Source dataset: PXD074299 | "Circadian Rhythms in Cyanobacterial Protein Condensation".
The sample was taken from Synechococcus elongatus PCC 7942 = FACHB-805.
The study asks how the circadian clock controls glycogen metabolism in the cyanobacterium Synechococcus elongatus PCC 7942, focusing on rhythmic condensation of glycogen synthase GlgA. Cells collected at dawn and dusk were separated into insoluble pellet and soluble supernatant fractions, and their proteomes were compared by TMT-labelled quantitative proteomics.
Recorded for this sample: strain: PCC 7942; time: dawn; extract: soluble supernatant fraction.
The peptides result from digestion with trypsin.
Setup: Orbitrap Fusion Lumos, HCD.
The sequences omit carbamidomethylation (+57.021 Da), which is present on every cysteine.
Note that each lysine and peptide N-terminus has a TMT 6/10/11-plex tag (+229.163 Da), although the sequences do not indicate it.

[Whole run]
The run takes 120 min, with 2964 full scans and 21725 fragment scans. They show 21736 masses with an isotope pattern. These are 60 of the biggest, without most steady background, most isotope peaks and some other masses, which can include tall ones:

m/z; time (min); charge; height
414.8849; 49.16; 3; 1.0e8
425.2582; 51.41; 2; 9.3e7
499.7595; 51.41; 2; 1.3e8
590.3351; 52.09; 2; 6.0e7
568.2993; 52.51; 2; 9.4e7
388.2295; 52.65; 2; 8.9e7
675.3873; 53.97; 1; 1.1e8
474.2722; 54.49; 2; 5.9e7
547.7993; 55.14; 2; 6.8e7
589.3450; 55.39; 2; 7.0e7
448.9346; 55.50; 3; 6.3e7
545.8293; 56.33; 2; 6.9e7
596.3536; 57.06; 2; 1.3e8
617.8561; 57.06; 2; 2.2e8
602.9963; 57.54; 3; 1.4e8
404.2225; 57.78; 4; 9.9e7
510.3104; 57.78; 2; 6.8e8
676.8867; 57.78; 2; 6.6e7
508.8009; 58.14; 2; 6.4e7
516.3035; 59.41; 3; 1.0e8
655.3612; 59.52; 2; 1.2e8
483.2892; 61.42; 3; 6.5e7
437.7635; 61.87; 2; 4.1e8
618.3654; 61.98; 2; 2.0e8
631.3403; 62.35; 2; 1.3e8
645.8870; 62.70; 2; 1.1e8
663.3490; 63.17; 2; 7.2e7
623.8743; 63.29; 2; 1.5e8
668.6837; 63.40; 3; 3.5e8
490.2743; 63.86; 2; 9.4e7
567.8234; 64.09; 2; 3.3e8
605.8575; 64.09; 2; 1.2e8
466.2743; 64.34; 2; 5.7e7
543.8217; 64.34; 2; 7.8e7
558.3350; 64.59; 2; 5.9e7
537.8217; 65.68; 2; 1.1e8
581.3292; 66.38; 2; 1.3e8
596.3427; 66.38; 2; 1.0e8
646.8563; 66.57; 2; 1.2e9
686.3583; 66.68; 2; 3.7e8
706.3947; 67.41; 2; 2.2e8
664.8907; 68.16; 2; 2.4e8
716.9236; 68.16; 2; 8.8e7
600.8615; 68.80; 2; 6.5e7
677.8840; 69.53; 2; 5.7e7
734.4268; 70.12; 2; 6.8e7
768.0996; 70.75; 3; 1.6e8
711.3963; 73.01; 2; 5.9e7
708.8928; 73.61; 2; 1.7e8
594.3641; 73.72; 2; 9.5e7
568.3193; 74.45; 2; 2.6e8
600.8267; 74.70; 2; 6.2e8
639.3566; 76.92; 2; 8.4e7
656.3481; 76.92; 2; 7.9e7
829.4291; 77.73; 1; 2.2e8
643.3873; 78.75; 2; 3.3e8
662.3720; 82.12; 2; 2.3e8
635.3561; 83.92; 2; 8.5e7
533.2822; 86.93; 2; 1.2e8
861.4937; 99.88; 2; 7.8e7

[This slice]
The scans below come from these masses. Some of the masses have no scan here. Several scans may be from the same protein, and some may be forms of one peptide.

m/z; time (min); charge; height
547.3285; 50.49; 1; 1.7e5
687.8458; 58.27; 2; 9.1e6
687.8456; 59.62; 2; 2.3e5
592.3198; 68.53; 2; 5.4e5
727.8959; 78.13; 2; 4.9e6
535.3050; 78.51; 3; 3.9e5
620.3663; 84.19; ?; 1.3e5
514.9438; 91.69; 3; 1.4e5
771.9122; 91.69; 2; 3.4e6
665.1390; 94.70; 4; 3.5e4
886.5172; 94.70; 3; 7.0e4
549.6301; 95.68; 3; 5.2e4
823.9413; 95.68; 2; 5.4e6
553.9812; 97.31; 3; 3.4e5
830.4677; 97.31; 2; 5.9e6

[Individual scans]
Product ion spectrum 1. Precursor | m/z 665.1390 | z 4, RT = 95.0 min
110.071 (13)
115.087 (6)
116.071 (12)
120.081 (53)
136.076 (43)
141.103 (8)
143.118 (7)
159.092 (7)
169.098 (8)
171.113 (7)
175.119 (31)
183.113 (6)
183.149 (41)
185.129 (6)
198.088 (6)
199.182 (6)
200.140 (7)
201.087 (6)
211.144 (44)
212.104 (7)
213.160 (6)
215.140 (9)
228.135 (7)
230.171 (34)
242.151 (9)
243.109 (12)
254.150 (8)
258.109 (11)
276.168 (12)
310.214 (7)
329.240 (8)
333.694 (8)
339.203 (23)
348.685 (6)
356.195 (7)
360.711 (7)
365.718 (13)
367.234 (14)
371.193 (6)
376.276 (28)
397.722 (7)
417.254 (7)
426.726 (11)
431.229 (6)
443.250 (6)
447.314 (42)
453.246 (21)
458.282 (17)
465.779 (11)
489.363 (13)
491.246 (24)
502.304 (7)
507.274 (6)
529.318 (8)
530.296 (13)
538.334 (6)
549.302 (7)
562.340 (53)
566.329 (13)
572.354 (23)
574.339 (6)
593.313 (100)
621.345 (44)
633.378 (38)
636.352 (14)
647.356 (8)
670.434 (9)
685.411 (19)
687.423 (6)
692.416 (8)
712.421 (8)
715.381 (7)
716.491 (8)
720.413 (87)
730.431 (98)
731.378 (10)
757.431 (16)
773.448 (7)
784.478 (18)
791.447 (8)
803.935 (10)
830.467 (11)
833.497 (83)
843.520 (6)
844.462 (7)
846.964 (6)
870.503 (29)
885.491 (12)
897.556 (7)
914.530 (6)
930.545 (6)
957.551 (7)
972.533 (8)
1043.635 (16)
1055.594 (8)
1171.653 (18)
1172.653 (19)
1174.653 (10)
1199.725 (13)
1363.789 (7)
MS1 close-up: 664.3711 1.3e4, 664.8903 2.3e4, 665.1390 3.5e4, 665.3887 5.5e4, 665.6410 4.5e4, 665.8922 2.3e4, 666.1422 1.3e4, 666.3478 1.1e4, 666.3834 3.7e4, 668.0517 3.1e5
Peptide candidates: {"VEYVLPLVGYPLQNLPAN[+0.9840]AK": "99%"}
Protein: NAD(P)H-quinone oxidoreductase subunit N (ndhN, Q31L05)
Marked peaks: [(136.076, "immonium Y"), (230.171, "cleaved tag"), (258.109, "int. AN[+0.9840]A"), (310.214, "int. VLP"), (329.240, "b1"), (339.203, "int. PLQ"), (356.195, "int. LQN"), (365.718, "y5^2"), (367.234, "int. PLVG"), (376.276, "y1"), (431.229, "int. GYPL"), (447.314, "y2"), (453.246, "int. PLQN"), (458.282, "b2"), (530.296, "int. PLVGY"), (562.340, "y3"), (566.329, "int. PLQNL"), (621.345, "b3"), (633.378, "y4"), (692.416, "a4"), (720.413, "b4"), (730.431, "y5"), (833.497, "b5"), (843.520, "y6"), (930.545, "b6"), (957.551, "y7"), (1043.635, "b7"), (1199.725, "b9")]

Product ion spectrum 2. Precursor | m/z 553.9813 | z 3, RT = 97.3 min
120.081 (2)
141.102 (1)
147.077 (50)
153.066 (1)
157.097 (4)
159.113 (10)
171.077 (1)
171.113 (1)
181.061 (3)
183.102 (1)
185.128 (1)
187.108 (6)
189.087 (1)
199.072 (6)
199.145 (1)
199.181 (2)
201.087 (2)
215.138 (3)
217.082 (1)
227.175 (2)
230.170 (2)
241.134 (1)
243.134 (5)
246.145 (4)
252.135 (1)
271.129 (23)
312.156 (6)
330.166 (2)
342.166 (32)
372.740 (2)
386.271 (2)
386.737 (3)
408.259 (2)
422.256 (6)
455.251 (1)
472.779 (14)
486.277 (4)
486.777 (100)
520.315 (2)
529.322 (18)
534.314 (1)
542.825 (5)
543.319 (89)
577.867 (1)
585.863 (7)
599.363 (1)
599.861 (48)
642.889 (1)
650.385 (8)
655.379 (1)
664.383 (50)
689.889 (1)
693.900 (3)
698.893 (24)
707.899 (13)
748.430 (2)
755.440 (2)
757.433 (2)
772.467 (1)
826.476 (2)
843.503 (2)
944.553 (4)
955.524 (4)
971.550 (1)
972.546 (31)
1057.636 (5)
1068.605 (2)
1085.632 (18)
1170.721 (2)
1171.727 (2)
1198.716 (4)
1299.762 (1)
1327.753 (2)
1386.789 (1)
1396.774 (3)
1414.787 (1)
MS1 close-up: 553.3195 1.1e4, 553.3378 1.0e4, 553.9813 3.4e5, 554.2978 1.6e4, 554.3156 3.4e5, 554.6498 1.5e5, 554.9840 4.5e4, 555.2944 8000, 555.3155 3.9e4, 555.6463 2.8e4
Peptide candidates: {"RWTVAEILESVGA": "99%"}
Protein: Small ribosomal subunit protein uS17 (rpsQ, Q31L16)
Marked peaks: [(147.077, "y2"), (157.097, "int. VG"), (159.113, "int. SV-28"), (171.113, "int. VA"), (187.108, "int. SV"), (189.087, "int. ES-28"), (199.072, "int. ES-18"), (199.181, "int. IL-28"), (201.087, "int. AE"), (215.138, "int. EI-28"), (217.082, "int. ES"), (227.175, "int. IL"), (230.170, "cleaved tag"), (243.134, "int. EI"), (246.145, "y3"), (312.156, "int. LES-18"), (330.166, "int. LES"), (386.271, "b1"), (386.737, "b4^2"), (422.256, "b5^2"), (486.777, "b6^2"), (534.314, "b7-18^2"), (543.319, "b7^2"), (599.861, "b8^2"), (664.383, "b9^2"), (698.893, "b10-18^2"), (707.899, "b10^2"), (748.430, "b11-18^2"), (755.440, "b4-17"), (757.433, "b11^2"), (772.467, "b4"), (826.476, "b5-17"), (843.503, "b5"), (944.553, "a6"), (955.524, "b6-17"), (972.546, "b6"), (1057.636, "a7"), (1068.605, "b7-17"), (1085.632, "b7"), (1170.721, "a8"), (1171.727, "a8 13C"), (1198.716, "b8"), (1299.762, "a9"), (1327.753, "b9"), (1386.789, "a10"), (1396.774, "b10-18"), (1414.787, "b10")]

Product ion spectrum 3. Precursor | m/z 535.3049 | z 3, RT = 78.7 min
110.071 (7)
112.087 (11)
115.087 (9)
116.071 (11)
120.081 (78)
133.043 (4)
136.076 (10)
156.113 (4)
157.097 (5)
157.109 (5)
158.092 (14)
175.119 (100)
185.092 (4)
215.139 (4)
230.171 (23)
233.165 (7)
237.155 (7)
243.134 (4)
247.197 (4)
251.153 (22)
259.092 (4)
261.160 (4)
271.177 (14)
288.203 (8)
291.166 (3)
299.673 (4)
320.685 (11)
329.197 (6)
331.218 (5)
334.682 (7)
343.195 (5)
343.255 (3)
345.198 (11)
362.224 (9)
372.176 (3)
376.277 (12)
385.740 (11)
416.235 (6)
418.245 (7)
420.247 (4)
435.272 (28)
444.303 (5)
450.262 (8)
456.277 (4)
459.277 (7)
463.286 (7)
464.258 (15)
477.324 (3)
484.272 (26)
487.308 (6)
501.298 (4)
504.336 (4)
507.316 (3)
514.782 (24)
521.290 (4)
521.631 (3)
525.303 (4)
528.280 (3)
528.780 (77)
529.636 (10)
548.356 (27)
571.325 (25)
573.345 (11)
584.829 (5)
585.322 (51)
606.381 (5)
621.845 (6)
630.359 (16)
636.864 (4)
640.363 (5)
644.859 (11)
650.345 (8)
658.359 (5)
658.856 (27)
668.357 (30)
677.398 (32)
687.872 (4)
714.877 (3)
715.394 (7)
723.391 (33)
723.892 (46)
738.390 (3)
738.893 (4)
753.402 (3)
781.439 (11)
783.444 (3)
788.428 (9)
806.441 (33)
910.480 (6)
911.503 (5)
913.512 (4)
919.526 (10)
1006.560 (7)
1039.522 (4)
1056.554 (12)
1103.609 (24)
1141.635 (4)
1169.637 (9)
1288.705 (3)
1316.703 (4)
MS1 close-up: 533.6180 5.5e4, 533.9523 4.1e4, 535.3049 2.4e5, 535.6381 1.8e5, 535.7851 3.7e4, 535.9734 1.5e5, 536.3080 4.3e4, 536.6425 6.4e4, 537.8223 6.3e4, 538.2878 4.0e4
Peptide candidates: {"DRPSLEEIFLR": "99%"}
Protein: ATPase (Synpcc7942_0068, Q31S69)
Marked peaks: [(112.087, "immonium R-17"), (120.081, "immonium F"), (157.097, "int. PS-28"), (157.109, "y1-18"), (158.092, "y1-17"), (175.119, "y1"), (185.092, "int. PS"), (215.139, "int. LE-28"), (230.171, "cleaved tag"), (233.165, "int. IF-28"), (243.134, "int. LE"), (251.153, "b2^2"), (259.092, "int. EE"), (261.160, "int. IF"), (271.177, "y2-17"), (288.203, "y2"), (291.166, "b3-17^2"), (334.682, "b4-17^2"), (343.195, "b4^2"), (345.198, "b1"), (372.176, "int. LEE"), (418.245, "y3-17"), (435.272, "y3"), (464.258, "b6^2"), (484.272, "b2-17"), (501.298, "b2"), (528.780, "b7^2"), (548.356, "y4"), (585.322, "b8^2"), (621.845, "y10-17^2"), (630.359, "y10^2"), (650.345, "b9-17^2"), (658.856, "b9^2"), (668.357, "b4-17"), (677.398, "y5"), (715.394, "b10^2"), (781.439, "b5-17"), (788.428, "y6-18"), (806.441, "y6"), (910.480, "b6-17"), (919.526, "y7"), (1006.560, "y8"), (1039.522, "b7-17"), (1056.554, "b7"), (1103.609, "y9"), (1141.635, "a8"), (1169.637, "b8"), (1288.705, "a9"), (1316.703, "b9")]

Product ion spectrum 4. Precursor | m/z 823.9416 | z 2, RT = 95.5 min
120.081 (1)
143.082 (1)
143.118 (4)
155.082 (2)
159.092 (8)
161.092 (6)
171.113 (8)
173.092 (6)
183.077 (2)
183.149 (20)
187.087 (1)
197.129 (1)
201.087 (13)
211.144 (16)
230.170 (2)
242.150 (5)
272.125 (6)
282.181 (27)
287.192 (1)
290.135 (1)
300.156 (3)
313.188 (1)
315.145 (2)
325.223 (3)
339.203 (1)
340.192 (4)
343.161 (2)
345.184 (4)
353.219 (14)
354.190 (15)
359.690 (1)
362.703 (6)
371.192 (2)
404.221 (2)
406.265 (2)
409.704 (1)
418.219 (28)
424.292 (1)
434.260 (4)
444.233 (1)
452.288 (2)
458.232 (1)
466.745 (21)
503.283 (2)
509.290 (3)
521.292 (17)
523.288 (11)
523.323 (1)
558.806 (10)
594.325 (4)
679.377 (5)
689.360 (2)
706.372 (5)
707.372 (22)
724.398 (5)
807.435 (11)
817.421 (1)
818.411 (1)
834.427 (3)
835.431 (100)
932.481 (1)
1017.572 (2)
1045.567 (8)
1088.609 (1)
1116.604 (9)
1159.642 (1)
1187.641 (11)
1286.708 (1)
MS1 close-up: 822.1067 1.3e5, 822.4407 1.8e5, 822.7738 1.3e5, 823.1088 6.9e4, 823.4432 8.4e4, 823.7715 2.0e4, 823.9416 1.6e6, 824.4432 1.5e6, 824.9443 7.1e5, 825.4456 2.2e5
Peptide candidates: {"GFSWQPLAAVAEAA": "99%"}
Protein: NAD(P)H-quinone oxidoreductase subunit N (ndhN, Q31L05)
Marked peaks: [(120.081, "immonium F"), (143.082, "y2-18"), (143.118, "int. AV-28"), (159.092, "immonium W"), (161.092, "y2"), (171.113, "int. AV"), (173.092, "int. AE-28"), (183.077, "int. AE-18"), (183.149, "int. PL-28"), (201.087, "int. AE"), (211.144, "int. PL"), (230.170, "cleaved tag"), (242.150, "int. AAV"), (272.125, "y3-18"), (282.181, "int. PLA"), (287.192, "b1"), (290.135, "y3"), (300.156, "int. VAE"), (313.188, "int. AAVA"), (315.145, "int. WQ"), (339.203, "int. QPL"), (343.161, "y4-18"), (353.219, "int. PLAA"), (371.192, "int. AVAE"), (406.265, "a2"), (434.260, "b2"), (452.288, "int. PLAAV"), (503.283, "b3-18"), (521.292, "b3"), (523.323, "int. PLAAVA"), (679.377, "a4"), (689.360, "b4-18"), (707.372, "b4"), (807.435, "a5"), (817.421, "b5-18"), (818.411, "b5-17"), (835.431, "b5"), (932.481, "b6"), (1017.572, "a7"), (1045.567, "b7"), (1088.609, "a8"), (1116.604, "b8"), (1159.642, "a9"), (1187.641, "b9"), (1286.708, "b10")]

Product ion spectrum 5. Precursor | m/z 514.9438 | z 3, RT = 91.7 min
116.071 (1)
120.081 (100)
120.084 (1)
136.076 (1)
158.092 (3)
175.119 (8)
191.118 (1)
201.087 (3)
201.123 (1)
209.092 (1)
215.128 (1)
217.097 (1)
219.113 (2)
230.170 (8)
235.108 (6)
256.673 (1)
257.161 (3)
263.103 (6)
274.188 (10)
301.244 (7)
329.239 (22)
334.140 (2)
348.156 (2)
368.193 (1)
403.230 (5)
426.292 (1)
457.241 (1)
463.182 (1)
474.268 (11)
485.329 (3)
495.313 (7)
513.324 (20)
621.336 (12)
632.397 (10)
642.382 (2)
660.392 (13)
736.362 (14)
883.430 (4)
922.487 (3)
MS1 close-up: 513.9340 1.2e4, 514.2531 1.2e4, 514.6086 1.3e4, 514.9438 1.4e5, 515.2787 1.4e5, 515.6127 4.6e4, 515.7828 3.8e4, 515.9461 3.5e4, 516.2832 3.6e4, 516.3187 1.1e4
Peptide candidates: {"VPSFFDFAEVR": "99%"}
Protein: Probable cell division inhibitor MinD (Synpcc7942_0220, Q31RR7)
Marked peaks: [(120.081, "immonium F"), (158.092, "y1-17"), (175.119, "y1"), (191.118, "int. FA-28"), (201.087, "int. AE"), (217.097, "int. SF-18"), (219.113, "int. FA"), (230.170, "cleaved tag"), (235.108, "int. SF"), (257.161, "y2-17"), (263.103, "int. FD"), (274.188, "y2"), (301.244, "a1"), (329.239, "b1"), (334.140, "int. DFA"), (348.156, "int. FAE"), (403.230, "y3"), (426.292, "b2"), (457.241, "y4-17"), (463.182, "int. DFAE"), (474.268, "y4"), (485.329, "a3"), (495.313, "b3-18"), (513.324, "b3"), (621.336, "y5"), (632.397, "a4"), (642.382, "b4-18"), (660.392, "b4"), (736.362, "y6"), (883.430, "y7"), (922.487, "b6")]

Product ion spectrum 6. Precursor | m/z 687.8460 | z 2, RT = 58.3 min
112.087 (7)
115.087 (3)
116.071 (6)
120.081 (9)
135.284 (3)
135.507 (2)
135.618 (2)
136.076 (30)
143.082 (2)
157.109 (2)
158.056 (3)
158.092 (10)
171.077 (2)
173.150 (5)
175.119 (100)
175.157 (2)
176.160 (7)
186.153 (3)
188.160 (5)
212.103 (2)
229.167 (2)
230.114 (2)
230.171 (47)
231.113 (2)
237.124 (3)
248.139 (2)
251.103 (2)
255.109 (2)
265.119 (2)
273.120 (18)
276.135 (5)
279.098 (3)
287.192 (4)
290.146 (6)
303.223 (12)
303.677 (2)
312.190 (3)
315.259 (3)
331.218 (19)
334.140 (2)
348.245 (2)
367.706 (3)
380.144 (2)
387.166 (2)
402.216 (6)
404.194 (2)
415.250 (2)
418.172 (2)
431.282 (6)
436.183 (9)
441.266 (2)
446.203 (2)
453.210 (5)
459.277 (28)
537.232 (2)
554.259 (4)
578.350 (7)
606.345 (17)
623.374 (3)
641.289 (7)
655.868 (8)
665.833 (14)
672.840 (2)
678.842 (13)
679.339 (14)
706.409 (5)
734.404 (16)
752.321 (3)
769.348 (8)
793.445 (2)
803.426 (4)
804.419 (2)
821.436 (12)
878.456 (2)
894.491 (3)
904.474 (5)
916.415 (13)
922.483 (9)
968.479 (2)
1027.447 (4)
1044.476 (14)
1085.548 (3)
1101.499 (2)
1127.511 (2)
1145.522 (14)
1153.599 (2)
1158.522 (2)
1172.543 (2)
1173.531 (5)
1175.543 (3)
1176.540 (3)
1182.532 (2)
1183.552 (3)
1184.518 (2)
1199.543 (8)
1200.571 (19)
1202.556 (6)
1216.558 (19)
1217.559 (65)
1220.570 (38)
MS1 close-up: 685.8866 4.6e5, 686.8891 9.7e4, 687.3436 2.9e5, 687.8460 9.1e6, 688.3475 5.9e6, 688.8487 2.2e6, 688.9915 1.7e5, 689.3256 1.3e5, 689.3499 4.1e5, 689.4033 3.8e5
Peptide candidates: {"TQFQSTYDR": "99%"}
Protein: Phosphoglucomutase (Synpcc7942_1268, Q31NS1)
Marked peaks: [(112.087, "immonium R-17"), (120.081, "immonium F"), (136.076, "immonium Y"), (157.109, "y1-18"), (158.092, "y1-17"), (175.119, "y1"), (230.171, "cleaved tag"), (237.124, "int. TY-28"), (248.139, "int. QF-28"), (251.103, "int. YD-28"), (265.119, "int. TY"), (273.120, "y2-17"), (276.135, "int. QF"), (279.098, "int. YD"), (290.146, "y2"), (303.223, "a1"), (331.218, "b1"), (380.144, "int. TYD"), (404.194, "int. QFQ"), (431.282, "a2"), (436.183, "y3-17"), (441.266, "b2-18"), (453.210, "y3"), (459.277, "b2"), (537.232, "y4-17"), (554.259, "y4"), (578.350, "a3"), (606.345, "b3"), (641.289, "y5"), (678.842, "precursor-18^2"), (679.339, "precursor-17^2"), (706.409, "a4"), (734.404, "b4"), (752.321, "y6-17"), (769.348, "y6"), (793.445, "a5"), (803.426, "b5-18"), (804.419, "b5-18 13C"), (821.436, "b5"), (894.491, "a6"), (904.474, "b6-18"), (916.415, "y7"), (922.483, "b6"), (1027.447, "y8-17"), (1044.476, "y8"), (1085.548, "b7"), (1183.552, "b8-17"), (1200.571, "b8")]

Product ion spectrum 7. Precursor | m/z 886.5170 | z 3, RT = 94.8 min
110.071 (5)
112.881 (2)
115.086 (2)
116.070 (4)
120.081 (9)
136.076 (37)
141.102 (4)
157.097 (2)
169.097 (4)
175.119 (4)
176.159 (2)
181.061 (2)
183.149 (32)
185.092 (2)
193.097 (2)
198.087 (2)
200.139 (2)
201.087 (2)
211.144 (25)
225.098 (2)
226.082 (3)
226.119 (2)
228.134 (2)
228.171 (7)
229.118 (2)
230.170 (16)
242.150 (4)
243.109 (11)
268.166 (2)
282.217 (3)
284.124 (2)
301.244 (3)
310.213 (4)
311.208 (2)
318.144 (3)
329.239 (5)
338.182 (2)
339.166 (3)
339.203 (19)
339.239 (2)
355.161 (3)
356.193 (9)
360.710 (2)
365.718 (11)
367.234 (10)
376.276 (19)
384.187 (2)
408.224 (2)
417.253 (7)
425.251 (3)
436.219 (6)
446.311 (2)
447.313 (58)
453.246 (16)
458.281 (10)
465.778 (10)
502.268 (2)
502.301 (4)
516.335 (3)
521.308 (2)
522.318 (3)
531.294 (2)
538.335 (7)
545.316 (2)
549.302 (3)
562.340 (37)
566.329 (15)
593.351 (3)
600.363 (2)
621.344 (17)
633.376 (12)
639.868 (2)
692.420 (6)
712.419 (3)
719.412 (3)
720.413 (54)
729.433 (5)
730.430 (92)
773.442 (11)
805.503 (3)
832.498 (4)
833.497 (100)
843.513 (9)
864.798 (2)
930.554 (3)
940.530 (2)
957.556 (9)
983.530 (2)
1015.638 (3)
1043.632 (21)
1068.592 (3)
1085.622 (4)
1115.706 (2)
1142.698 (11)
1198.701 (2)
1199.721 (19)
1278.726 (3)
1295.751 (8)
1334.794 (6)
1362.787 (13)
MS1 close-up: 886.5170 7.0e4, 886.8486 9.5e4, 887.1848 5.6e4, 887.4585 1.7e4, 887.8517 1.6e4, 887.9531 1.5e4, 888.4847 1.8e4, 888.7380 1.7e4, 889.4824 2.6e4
Same neutral mass as scan 1, in a different charge state and at about the same time. Recurring here: that scan's y1, y2, y3, y4, y5, y5^2, y6 and y7.
Peptide candidates: {"VEYVLPLVGYPLQNLPAN[+0.9840]AK": "99%"}
Protein: NAD(P)H-quinone oxidoreductase subunit N (ndhN, Q31L05)
Marked peaks: [(136.076, "immonium Y"), (141.102, "int. PA-28"), (157.097, "int. VG"), (169.097, "int. PA"), (183.149, "int. LP-28"), (200.139, "int. NL-28"), (211.144, "int. LP"), (228.134, "int. NL"), (230.170, "cleaved tag"), (242.150, "int. LQ"), (243.109, "int. QN"), (284.124, "int. PAN[+0.9840]"), (301.244, "a1"), (310.213, "int. VLP"), (318.144, "int. GYP"), (329.239, "b1"), (339.203, "int. PLQ"), (355.161, "int. PAN[+0.9840]A"), (356.193, "int. LQN"), (365.718, "y5^2"), (367.234, "int. PLVG"), (376.276, "y1"), (447.313, "y2"), (453.246, "int. PLQN"), (458.281, "b2"), (502.268, "int. YPLQ"), (545.316, "y3-17"), (562.340, "y3"), (566.329, "int. PLQNL"), (593.351, "a3"), (621.344, "b3"), (633.376, "y4"), (639.868, "y10-17^2"), (692.420, "a4"), (720.413, "b4"), (730.430, "y5"), (805.503, "a5"), (833.497, "b5"), (843.513, "y6"), (930.554, "b6"), (940.530, "y7-17"), (957.556, "y7"), (1015.638, "a7"), (1043.632, "b7"), (1068.592, "y8-17"), (1085.622, "y8"), (1142.698, "b8"), (1198.701, "y9"), (1199.721, "b9"), (1278.726, "y10-17"), (1295.751, "y10"), (1334.794, "a10"), (1362.787, "b10")]

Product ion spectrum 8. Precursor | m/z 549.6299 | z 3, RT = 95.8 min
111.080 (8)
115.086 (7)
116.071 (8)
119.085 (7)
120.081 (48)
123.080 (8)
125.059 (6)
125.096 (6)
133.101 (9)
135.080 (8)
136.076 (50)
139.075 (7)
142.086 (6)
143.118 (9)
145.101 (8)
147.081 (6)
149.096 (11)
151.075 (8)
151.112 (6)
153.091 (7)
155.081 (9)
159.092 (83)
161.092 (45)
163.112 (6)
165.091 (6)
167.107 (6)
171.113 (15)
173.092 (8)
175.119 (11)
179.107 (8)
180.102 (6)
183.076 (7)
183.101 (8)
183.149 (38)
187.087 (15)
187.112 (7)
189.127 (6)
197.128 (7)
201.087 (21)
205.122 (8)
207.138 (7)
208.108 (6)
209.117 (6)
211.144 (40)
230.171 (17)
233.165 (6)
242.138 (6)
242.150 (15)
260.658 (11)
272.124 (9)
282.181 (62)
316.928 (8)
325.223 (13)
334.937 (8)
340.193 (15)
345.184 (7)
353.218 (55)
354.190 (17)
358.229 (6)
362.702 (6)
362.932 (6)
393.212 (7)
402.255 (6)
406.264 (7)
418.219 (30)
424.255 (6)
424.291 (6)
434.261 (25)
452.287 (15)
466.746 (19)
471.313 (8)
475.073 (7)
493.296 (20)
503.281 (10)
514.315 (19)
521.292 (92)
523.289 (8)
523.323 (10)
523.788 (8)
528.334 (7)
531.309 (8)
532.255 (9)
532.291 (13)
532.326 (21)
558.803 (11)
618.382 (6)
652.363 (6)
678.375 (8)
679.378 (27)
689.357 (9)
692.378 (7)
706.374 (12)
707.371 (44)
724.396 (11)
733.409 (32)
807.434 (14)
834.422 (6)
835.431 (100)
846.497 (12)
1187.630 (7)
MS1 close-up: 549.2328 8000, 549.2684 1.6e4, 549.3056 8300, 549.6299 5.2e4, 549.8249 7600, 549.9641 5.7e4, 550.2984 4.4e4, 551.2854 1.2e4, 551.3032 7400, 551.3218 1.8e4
Same neutral mass as scan 4, in a different charge state and at about the same time. The peaks in common include scan 4's b2, b3, b4, b5, b9 and y2.
Peptide candidates: {"GFSWQPLAAVAEAA": "90%"}
Protein: NAD(P)H-quinone oxidoreductase subunit N (ndhN, Q31L05)
Marked peaks: [(120.081, "immonium F"), (159.092, "immonium W"), (161.092, "y2"), (230.171, "cleaved tag"), (242.150, "int. AAV"), (272.124, "y3-18"), (282.181, "int. PLA"), (353.218, "int. PLAA"), (406.264, "a2"), (434.261, "b2"), (452.287, "int. PLAAV"), (493.296, "a3"), (503.281, "b3-18"), (521.292, "b3"), (523.323, "int. PLAAVA"), (679.378, "a4"), (689.357, "b4-18"), (707.371, "b4"), (807.434, "a5"), (835.431, "b5"), (1187.630, "b9")]

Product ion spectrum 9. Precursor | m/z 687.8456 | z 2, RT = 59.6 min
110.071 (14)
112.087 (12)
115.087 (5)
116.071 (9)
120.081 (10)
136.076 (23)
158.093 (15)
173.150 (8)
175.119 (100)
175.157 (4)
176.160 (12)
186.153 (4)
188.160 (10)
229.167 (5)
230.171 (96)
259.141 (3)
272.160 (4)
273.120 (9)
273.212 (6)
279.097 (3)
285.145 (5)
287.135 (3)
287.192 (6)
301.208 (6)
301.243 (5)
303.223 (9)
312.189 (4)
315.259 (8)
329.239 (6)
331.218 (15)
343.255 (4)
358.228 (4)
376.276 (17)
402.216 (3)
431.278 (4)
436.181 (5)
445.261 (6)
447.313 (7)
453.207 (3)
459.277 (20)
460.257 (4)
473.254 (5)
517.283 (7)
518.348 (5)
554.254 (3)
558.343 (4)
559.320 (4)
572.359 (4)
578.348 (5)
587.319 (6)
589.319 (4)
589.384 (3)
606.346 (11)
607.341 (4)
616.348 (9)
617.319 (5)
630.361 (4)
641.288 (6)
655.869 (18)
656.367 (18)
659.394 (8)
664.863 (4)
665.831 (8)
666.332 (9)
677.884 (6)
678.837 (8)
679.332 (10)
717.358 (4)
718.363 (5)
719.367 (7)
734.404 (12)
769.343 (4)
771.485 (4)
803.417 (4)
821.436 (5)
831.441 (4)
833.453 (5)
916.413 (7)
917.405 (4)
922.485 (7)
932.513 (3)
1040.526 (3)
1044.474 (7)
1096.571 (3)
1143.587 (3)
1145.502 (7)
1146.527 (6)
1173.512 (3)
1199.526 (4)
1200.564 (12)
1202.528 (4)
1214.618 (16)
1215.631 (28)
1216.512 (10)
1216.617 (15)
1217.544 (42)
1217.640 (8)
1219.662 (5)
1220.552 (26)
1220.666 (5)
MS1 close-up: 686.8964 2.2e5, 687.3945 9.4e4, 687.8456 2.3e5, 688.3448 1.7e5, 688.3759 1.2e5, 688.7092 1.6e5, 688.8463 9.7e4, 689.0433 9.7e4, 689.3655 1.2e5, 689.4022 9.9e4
The same precursor as scan 6. Recurring here: that scan's b8, y1, y3, y4, y5, y6, y7 and y8.
Peptide candidates: {"TQFQSTYDR": "99%"}
Protein: Phosphoglucomutase (Synpcc7942_1268, Q31NS1)
Marked peaks: [(112.087, "immonium R-17"), (120.081, "immonium F"), (136.076, "immonium Y"), (158.093, "y1-17"), (175.119, "y1"), (230.171, "cleaved tag"), (273.120, "y2-17"), (303.223, "a1"), (331.218, "b1"), (431.278, "a2"), (436.181, "y3-17"), (453.207, "y3"), (459.277, "b2"), (554.254, "y4"), (578.348, "a3"), (589.319, "b3-17"), (606.346, "b3"), (607.341, "b3 13C"), (641.288, "y5"), (678.837, "precursor-18^2"), (679.332, "precursor-17^2"), (734.404, "b4"), (769.343, "y6"), (803.417, "b5-18"), (821.436, "b5"), (916.413, "y7"), (917.405, "y7 13C"), (922.485, "b6"), (1044.474, "y8"), (1200.564, "b8")]

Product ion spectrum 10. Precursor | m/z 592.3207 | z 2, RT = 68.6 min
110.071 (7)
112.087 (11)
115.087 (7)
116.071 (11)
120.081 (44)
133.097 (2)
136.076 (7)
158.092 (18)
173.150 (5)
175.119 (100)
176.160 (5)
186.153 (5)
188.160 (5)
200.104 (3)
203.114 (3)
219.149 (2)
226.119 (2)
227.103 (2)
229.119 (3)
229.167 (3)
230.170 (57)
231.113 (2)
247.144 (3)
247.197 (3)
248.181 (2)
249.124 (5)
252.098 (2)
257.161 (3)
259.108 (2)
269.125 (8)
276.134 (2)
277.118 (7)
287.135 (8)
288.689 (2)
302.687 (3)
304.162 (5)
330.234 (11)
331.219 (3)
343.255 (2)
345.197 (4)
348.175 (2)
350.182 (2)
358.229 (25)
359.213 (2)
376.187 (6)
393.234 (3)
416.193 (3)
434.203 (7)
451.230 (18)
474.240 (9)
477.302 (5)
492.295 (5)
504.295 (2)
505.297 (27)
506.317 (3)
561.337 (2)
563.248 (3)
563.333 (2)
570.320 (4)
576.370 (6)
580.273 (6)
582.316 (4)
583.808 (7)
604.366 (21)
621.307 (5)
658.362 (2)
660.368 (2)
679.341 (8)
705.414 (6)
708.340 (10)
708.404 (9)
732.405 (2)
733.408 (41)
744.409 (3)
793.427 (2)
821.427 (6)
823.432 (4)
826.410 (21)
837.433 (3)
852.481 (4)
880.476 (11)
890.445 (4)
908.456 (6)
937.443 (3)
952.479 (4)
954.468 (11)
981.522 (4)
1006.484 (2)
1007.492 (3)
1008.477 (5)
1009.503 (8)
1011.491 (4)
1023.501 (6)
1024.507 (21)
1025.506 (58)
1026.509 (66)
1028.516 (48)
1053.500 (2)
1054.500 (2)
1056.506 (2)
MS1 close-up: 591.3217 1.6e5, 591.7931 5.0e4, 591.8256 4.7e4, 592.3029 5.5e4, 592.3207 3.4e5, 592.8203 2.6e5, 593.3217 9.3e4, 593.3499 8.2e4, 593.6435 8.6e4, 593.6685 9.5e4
Peptide candidates: {"QFVEFER": "99%"}
Protein: DevC (devC, Q8KPS7)
Marked peaks: [(112.087, "immonium R-17"), (120.081, "immonium F"), (158.092, "y1-17"), (175.119, "y1"), (219.149, "int. FV-28"), (229.119, "int. VE"), (230.170, "cleaved tag"), (247.144, "int. FV"), (249.124, "int. EF-28"), (259.108, "int. EF-18"), (277.118, "int. EF"), (287.135, "y2-17"), (304.162, "y2"), (330.234, "a1"), (358.229, "b1"), (376.187, "int. FVE"), (434.203, "y3-17"), (451.230, "y3"), (477.302, "a2"), (505.297, "b2"), (563.248, "y4-17"), (576.370, "a3"), (580.273, "y4"), (583.808, "precursor-17^2"), (604.366, "b3"), (679.341, "y5"), (705.414, "a4"), (733.408, "b4"), (826.410, "y6"), (852.481, "a5"), (880.476, "b5")]
Probably co-isolated: EDFSLSVR (2+), giving b2 474.240, y5 561.337, b3 621.307, b4 708.340, y6 708.404, b5 821.427, y7 823.432, b6 908.456

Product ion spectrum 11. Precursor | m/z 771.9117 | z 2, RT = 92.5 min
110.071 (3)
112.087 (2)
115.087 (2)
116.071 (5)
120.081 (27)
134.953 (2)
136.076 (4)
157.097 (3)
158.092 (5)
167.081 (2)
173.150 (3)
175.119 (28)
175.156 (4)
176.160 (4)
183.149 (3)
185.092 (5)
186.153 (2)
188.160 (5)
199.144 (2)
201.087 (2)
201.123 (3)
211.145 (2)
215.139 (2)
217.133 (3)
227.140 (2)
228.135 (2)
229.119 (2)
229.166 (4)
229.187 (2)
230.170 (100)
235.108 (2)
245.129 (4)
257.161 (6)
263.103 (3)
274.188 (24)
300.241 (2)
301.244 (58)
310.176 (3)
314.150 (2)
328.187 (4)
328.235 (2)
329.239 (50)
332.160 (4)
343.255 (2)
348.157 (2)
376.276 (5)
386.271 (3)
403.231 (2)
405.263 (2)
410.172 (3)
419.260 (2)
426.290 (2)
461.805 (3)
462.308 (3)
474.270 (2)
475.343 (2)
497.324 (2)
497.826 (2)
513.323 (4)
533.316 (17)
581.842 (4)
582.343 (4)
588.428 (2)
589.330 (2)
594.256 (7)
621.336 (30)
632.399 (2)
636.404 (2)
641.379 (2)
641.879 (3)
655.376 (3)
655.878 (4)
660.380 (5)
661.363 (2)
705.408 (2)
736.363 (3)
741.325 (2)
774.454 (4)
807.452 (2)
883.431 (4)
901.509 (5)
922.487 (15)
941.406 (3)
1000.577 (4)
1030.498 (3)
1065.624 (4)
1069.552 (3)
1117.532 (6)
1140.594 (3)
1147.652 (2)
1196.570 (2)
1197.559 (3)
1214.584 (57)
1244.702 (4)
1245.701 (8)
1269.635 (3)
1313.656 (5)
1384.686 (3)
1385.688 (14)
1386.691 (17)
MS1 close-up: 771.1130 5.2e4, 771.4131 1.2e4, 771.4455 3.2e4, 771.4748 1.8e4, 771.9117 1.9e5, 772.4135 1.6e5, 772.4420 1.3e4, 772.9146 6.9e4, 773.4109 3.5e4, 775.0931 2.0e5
The same neutral mass as scan 5, at another charge. Shared peaks include that scan's b6, y1, y2, y3, y4, y5, y6 and y7.
Peptide candidates: {"VPSFFDFAEVR": "99%"}
Protein: Probable cell division inhibitor MinD (Synpcc7942_0220, Q31RR7)
Marked peaks: [(112.087, "immonium R-17"), (120.081, "immonium F"), (157.097, "int. PS-28"), (158.092, "y1-17"), (167.081, "int. PS-18"), (175.119, "y1"), (185.092, "int. PS"), (201.087, "int. AE"), (201.123, "int. EV-28"), (229.119, "int. EV"), (230.170, "cleaved tag"), (235.108, "int. SF"), (257.161, "y2-17"), (263.103, "int. FD"), (274.188, "y2"), (301.244, "a1"), (314.150, "int. PSF-18"), (329.239, "b1"), (332.160, "int. PSF"), (348.157, "int. FAE"), (403.231, "y3"), (410.172, "int. FFD"), (426.290, "b2"), (474.270, "y4"), (513.323, "b3"), (594.256, "int. PSFFD"), (621.336, "y5"), (736.363, "y6"), (741.325, "int. PSFFDF"), (883.431, "y7"), (922.487, "b6"), (1030.498, "y8"), (1069.552, "b7"), (1117.532, "y9"), (1140.594, "b8"), (1196.570, "y10-18"), (1197.559, "y10-17"), (1214.584, "y10"), (1269.635, "b9")]

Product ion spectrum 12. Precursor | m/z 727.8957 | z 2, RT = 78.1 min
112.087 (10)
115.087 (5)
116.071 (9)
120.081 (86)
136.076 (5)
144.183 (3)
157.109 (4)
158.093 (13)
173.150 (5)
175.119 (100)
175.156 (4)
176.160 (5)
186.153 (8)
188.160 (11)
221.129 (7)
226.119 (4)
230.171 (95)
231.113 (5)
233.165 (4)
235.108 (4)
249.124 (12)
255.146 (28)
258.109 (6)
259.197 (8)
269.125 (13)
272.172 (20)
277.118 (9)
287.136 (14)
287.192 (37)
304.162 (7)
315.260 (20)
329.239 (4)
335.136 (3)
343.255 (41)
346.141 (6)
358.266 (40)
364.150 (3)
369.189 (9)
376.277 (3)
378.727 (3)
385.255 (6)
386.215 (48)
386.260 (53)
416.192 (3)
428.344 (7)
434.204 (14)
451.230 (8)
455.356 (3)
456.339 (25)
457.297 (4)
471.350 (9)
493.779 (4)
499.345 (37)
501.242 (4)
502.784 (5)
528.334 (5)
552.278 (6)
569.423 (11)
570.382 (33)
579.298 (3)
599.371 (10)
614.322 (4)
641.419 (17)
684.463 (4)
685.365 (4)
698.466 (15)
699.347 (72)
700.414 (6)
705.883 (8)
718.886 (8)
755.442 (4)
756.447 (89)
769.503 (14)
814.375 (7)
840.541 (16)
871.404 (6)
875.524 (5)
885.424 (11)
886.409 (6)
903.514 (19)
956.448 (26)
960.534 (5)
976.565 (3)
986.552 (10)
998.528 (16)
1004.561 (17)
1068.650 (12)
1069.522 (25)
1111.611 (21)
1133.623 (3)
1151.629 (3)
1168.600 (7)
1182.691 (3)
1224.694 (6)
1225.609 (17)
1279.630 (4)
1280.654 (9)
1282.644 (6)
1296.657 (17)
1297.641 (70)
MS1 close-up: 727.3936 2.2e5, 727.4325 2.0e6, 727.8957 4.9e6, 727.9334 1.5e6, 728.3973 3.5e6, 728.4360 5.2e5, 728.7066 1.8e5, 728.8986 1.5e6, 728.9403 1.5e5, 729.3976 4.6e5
Peptide candidates: {"GVIAADFTFER": "99%"}
Protein: Phosphoglucomutase (Synpcc7942_1268, Q31NS1)
Marked peaks: [(112.087, "immonium R-17"), (120.081, "immonium F"), (157.109, "y1-18"), (158.093, "y1-17"), (175.119, "y1"), (221.129, "int. FT-28"), (230.171, "cleaved tag"), (231.113, "int. FT-18"), (249.124, "int. FT"), (258.109, "int. AAD"), (259.197, "a1"), (277.118, "int. FE"), (287.136, "y2-17"), (287.192, "b1"), (304.162, "y2"), (346.141, "int. DFT-18"), (358.266, "a2"), (364.150, "int. DFT"), (386.260, "b2"), (434.204, "y3-17"), (451.230, "y3"), (471.350, "a3"), (499.345, "b3"), (552.278, "y4"), (570.382, "b4"), (641.419, "b5"), (699.347, "y5"), (718.886, "precursor-18^2"), (756.447, "b6"), (814.375, "y6"), (875.524, "a7"), (903.514, "b7"), (956.448, "y8"), (976.565, "a8"), (986.552, "b8-18"), (1004.561, "b8"), (1133.623, "b9-18"), (1151.629, "b9"), (1168.600, "y10")]
Probably co-isolated: LIIEAAIDNPR (2+), giving y2 272.172, y3 386.215, b2 456.339, y4 501.242, b3 569.423, y5 614.322, y6 685.365, b4 698.466, b5 769.503, b6 840.541, y9 998.528, b8 1068.650, y10 1111.611, b9 1182.691

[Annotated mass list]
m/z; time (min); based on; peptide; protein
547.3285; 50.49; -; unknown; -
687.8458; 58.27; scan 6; TQFQSTYDR; Phosphoglucomutase (Q31NS1)
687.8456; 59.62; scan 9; TQFQSTYDR; Phosphoglucomutase (Q31NS1)
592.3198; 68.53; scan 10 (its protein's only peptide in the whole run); QFVEFER; devC (rests on one peptide)
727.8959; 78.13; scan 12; GVIAADFTFER; Phosphoglucomutase (Q31NS1)
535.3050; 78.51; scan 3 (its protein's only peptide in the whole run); DRPSLEEIFLR; ATPase (Q31S69) (rests on one peptide)
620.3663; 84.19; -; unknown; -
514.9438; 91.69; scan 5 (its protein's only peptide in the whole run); VPSFFDFAEVR; Probable cell division inhibitor MinD (Q31RR7) (rests on one peptide)
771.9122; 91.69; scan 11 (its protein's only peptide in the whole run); VPSFFDFAEVR; Probable cell division inhibitor MinD (Q31RR7) (rests on one peptide)
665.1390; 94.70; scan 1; VEYVLPLVGYPLQNLPAN[+0.9840]AK; ndhN
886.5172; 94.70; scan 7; VEYVLPLVGYPLQNLPAN[+0.9840]AK; ndhN
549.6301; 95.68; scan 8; GFSWQPLAAVAEAA; ndhN
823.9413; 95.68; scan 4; GFSWQPLAAVAEAA; ndhN
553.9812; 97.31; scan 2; RWTVAEILESVGA; rpsQ
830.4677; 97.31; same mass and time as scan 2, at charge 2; RWTVAEILESVGA; rpsQ

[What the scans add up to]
- Scans 1, 4, 7 and 8: 2 peptides of NAD(P)H-quinone oxidoreductase subunit N (ndhN, Q31L05). These scans cover residues 85-104 and 145-158 of its 158 residues.
- Scans 6, 9 and 12: 2 peptides of Phosphoglucomutase (Synpcc7942_1268, Q31NS1). These scans cover residues 23-33 and 389-397 of its 484 residues.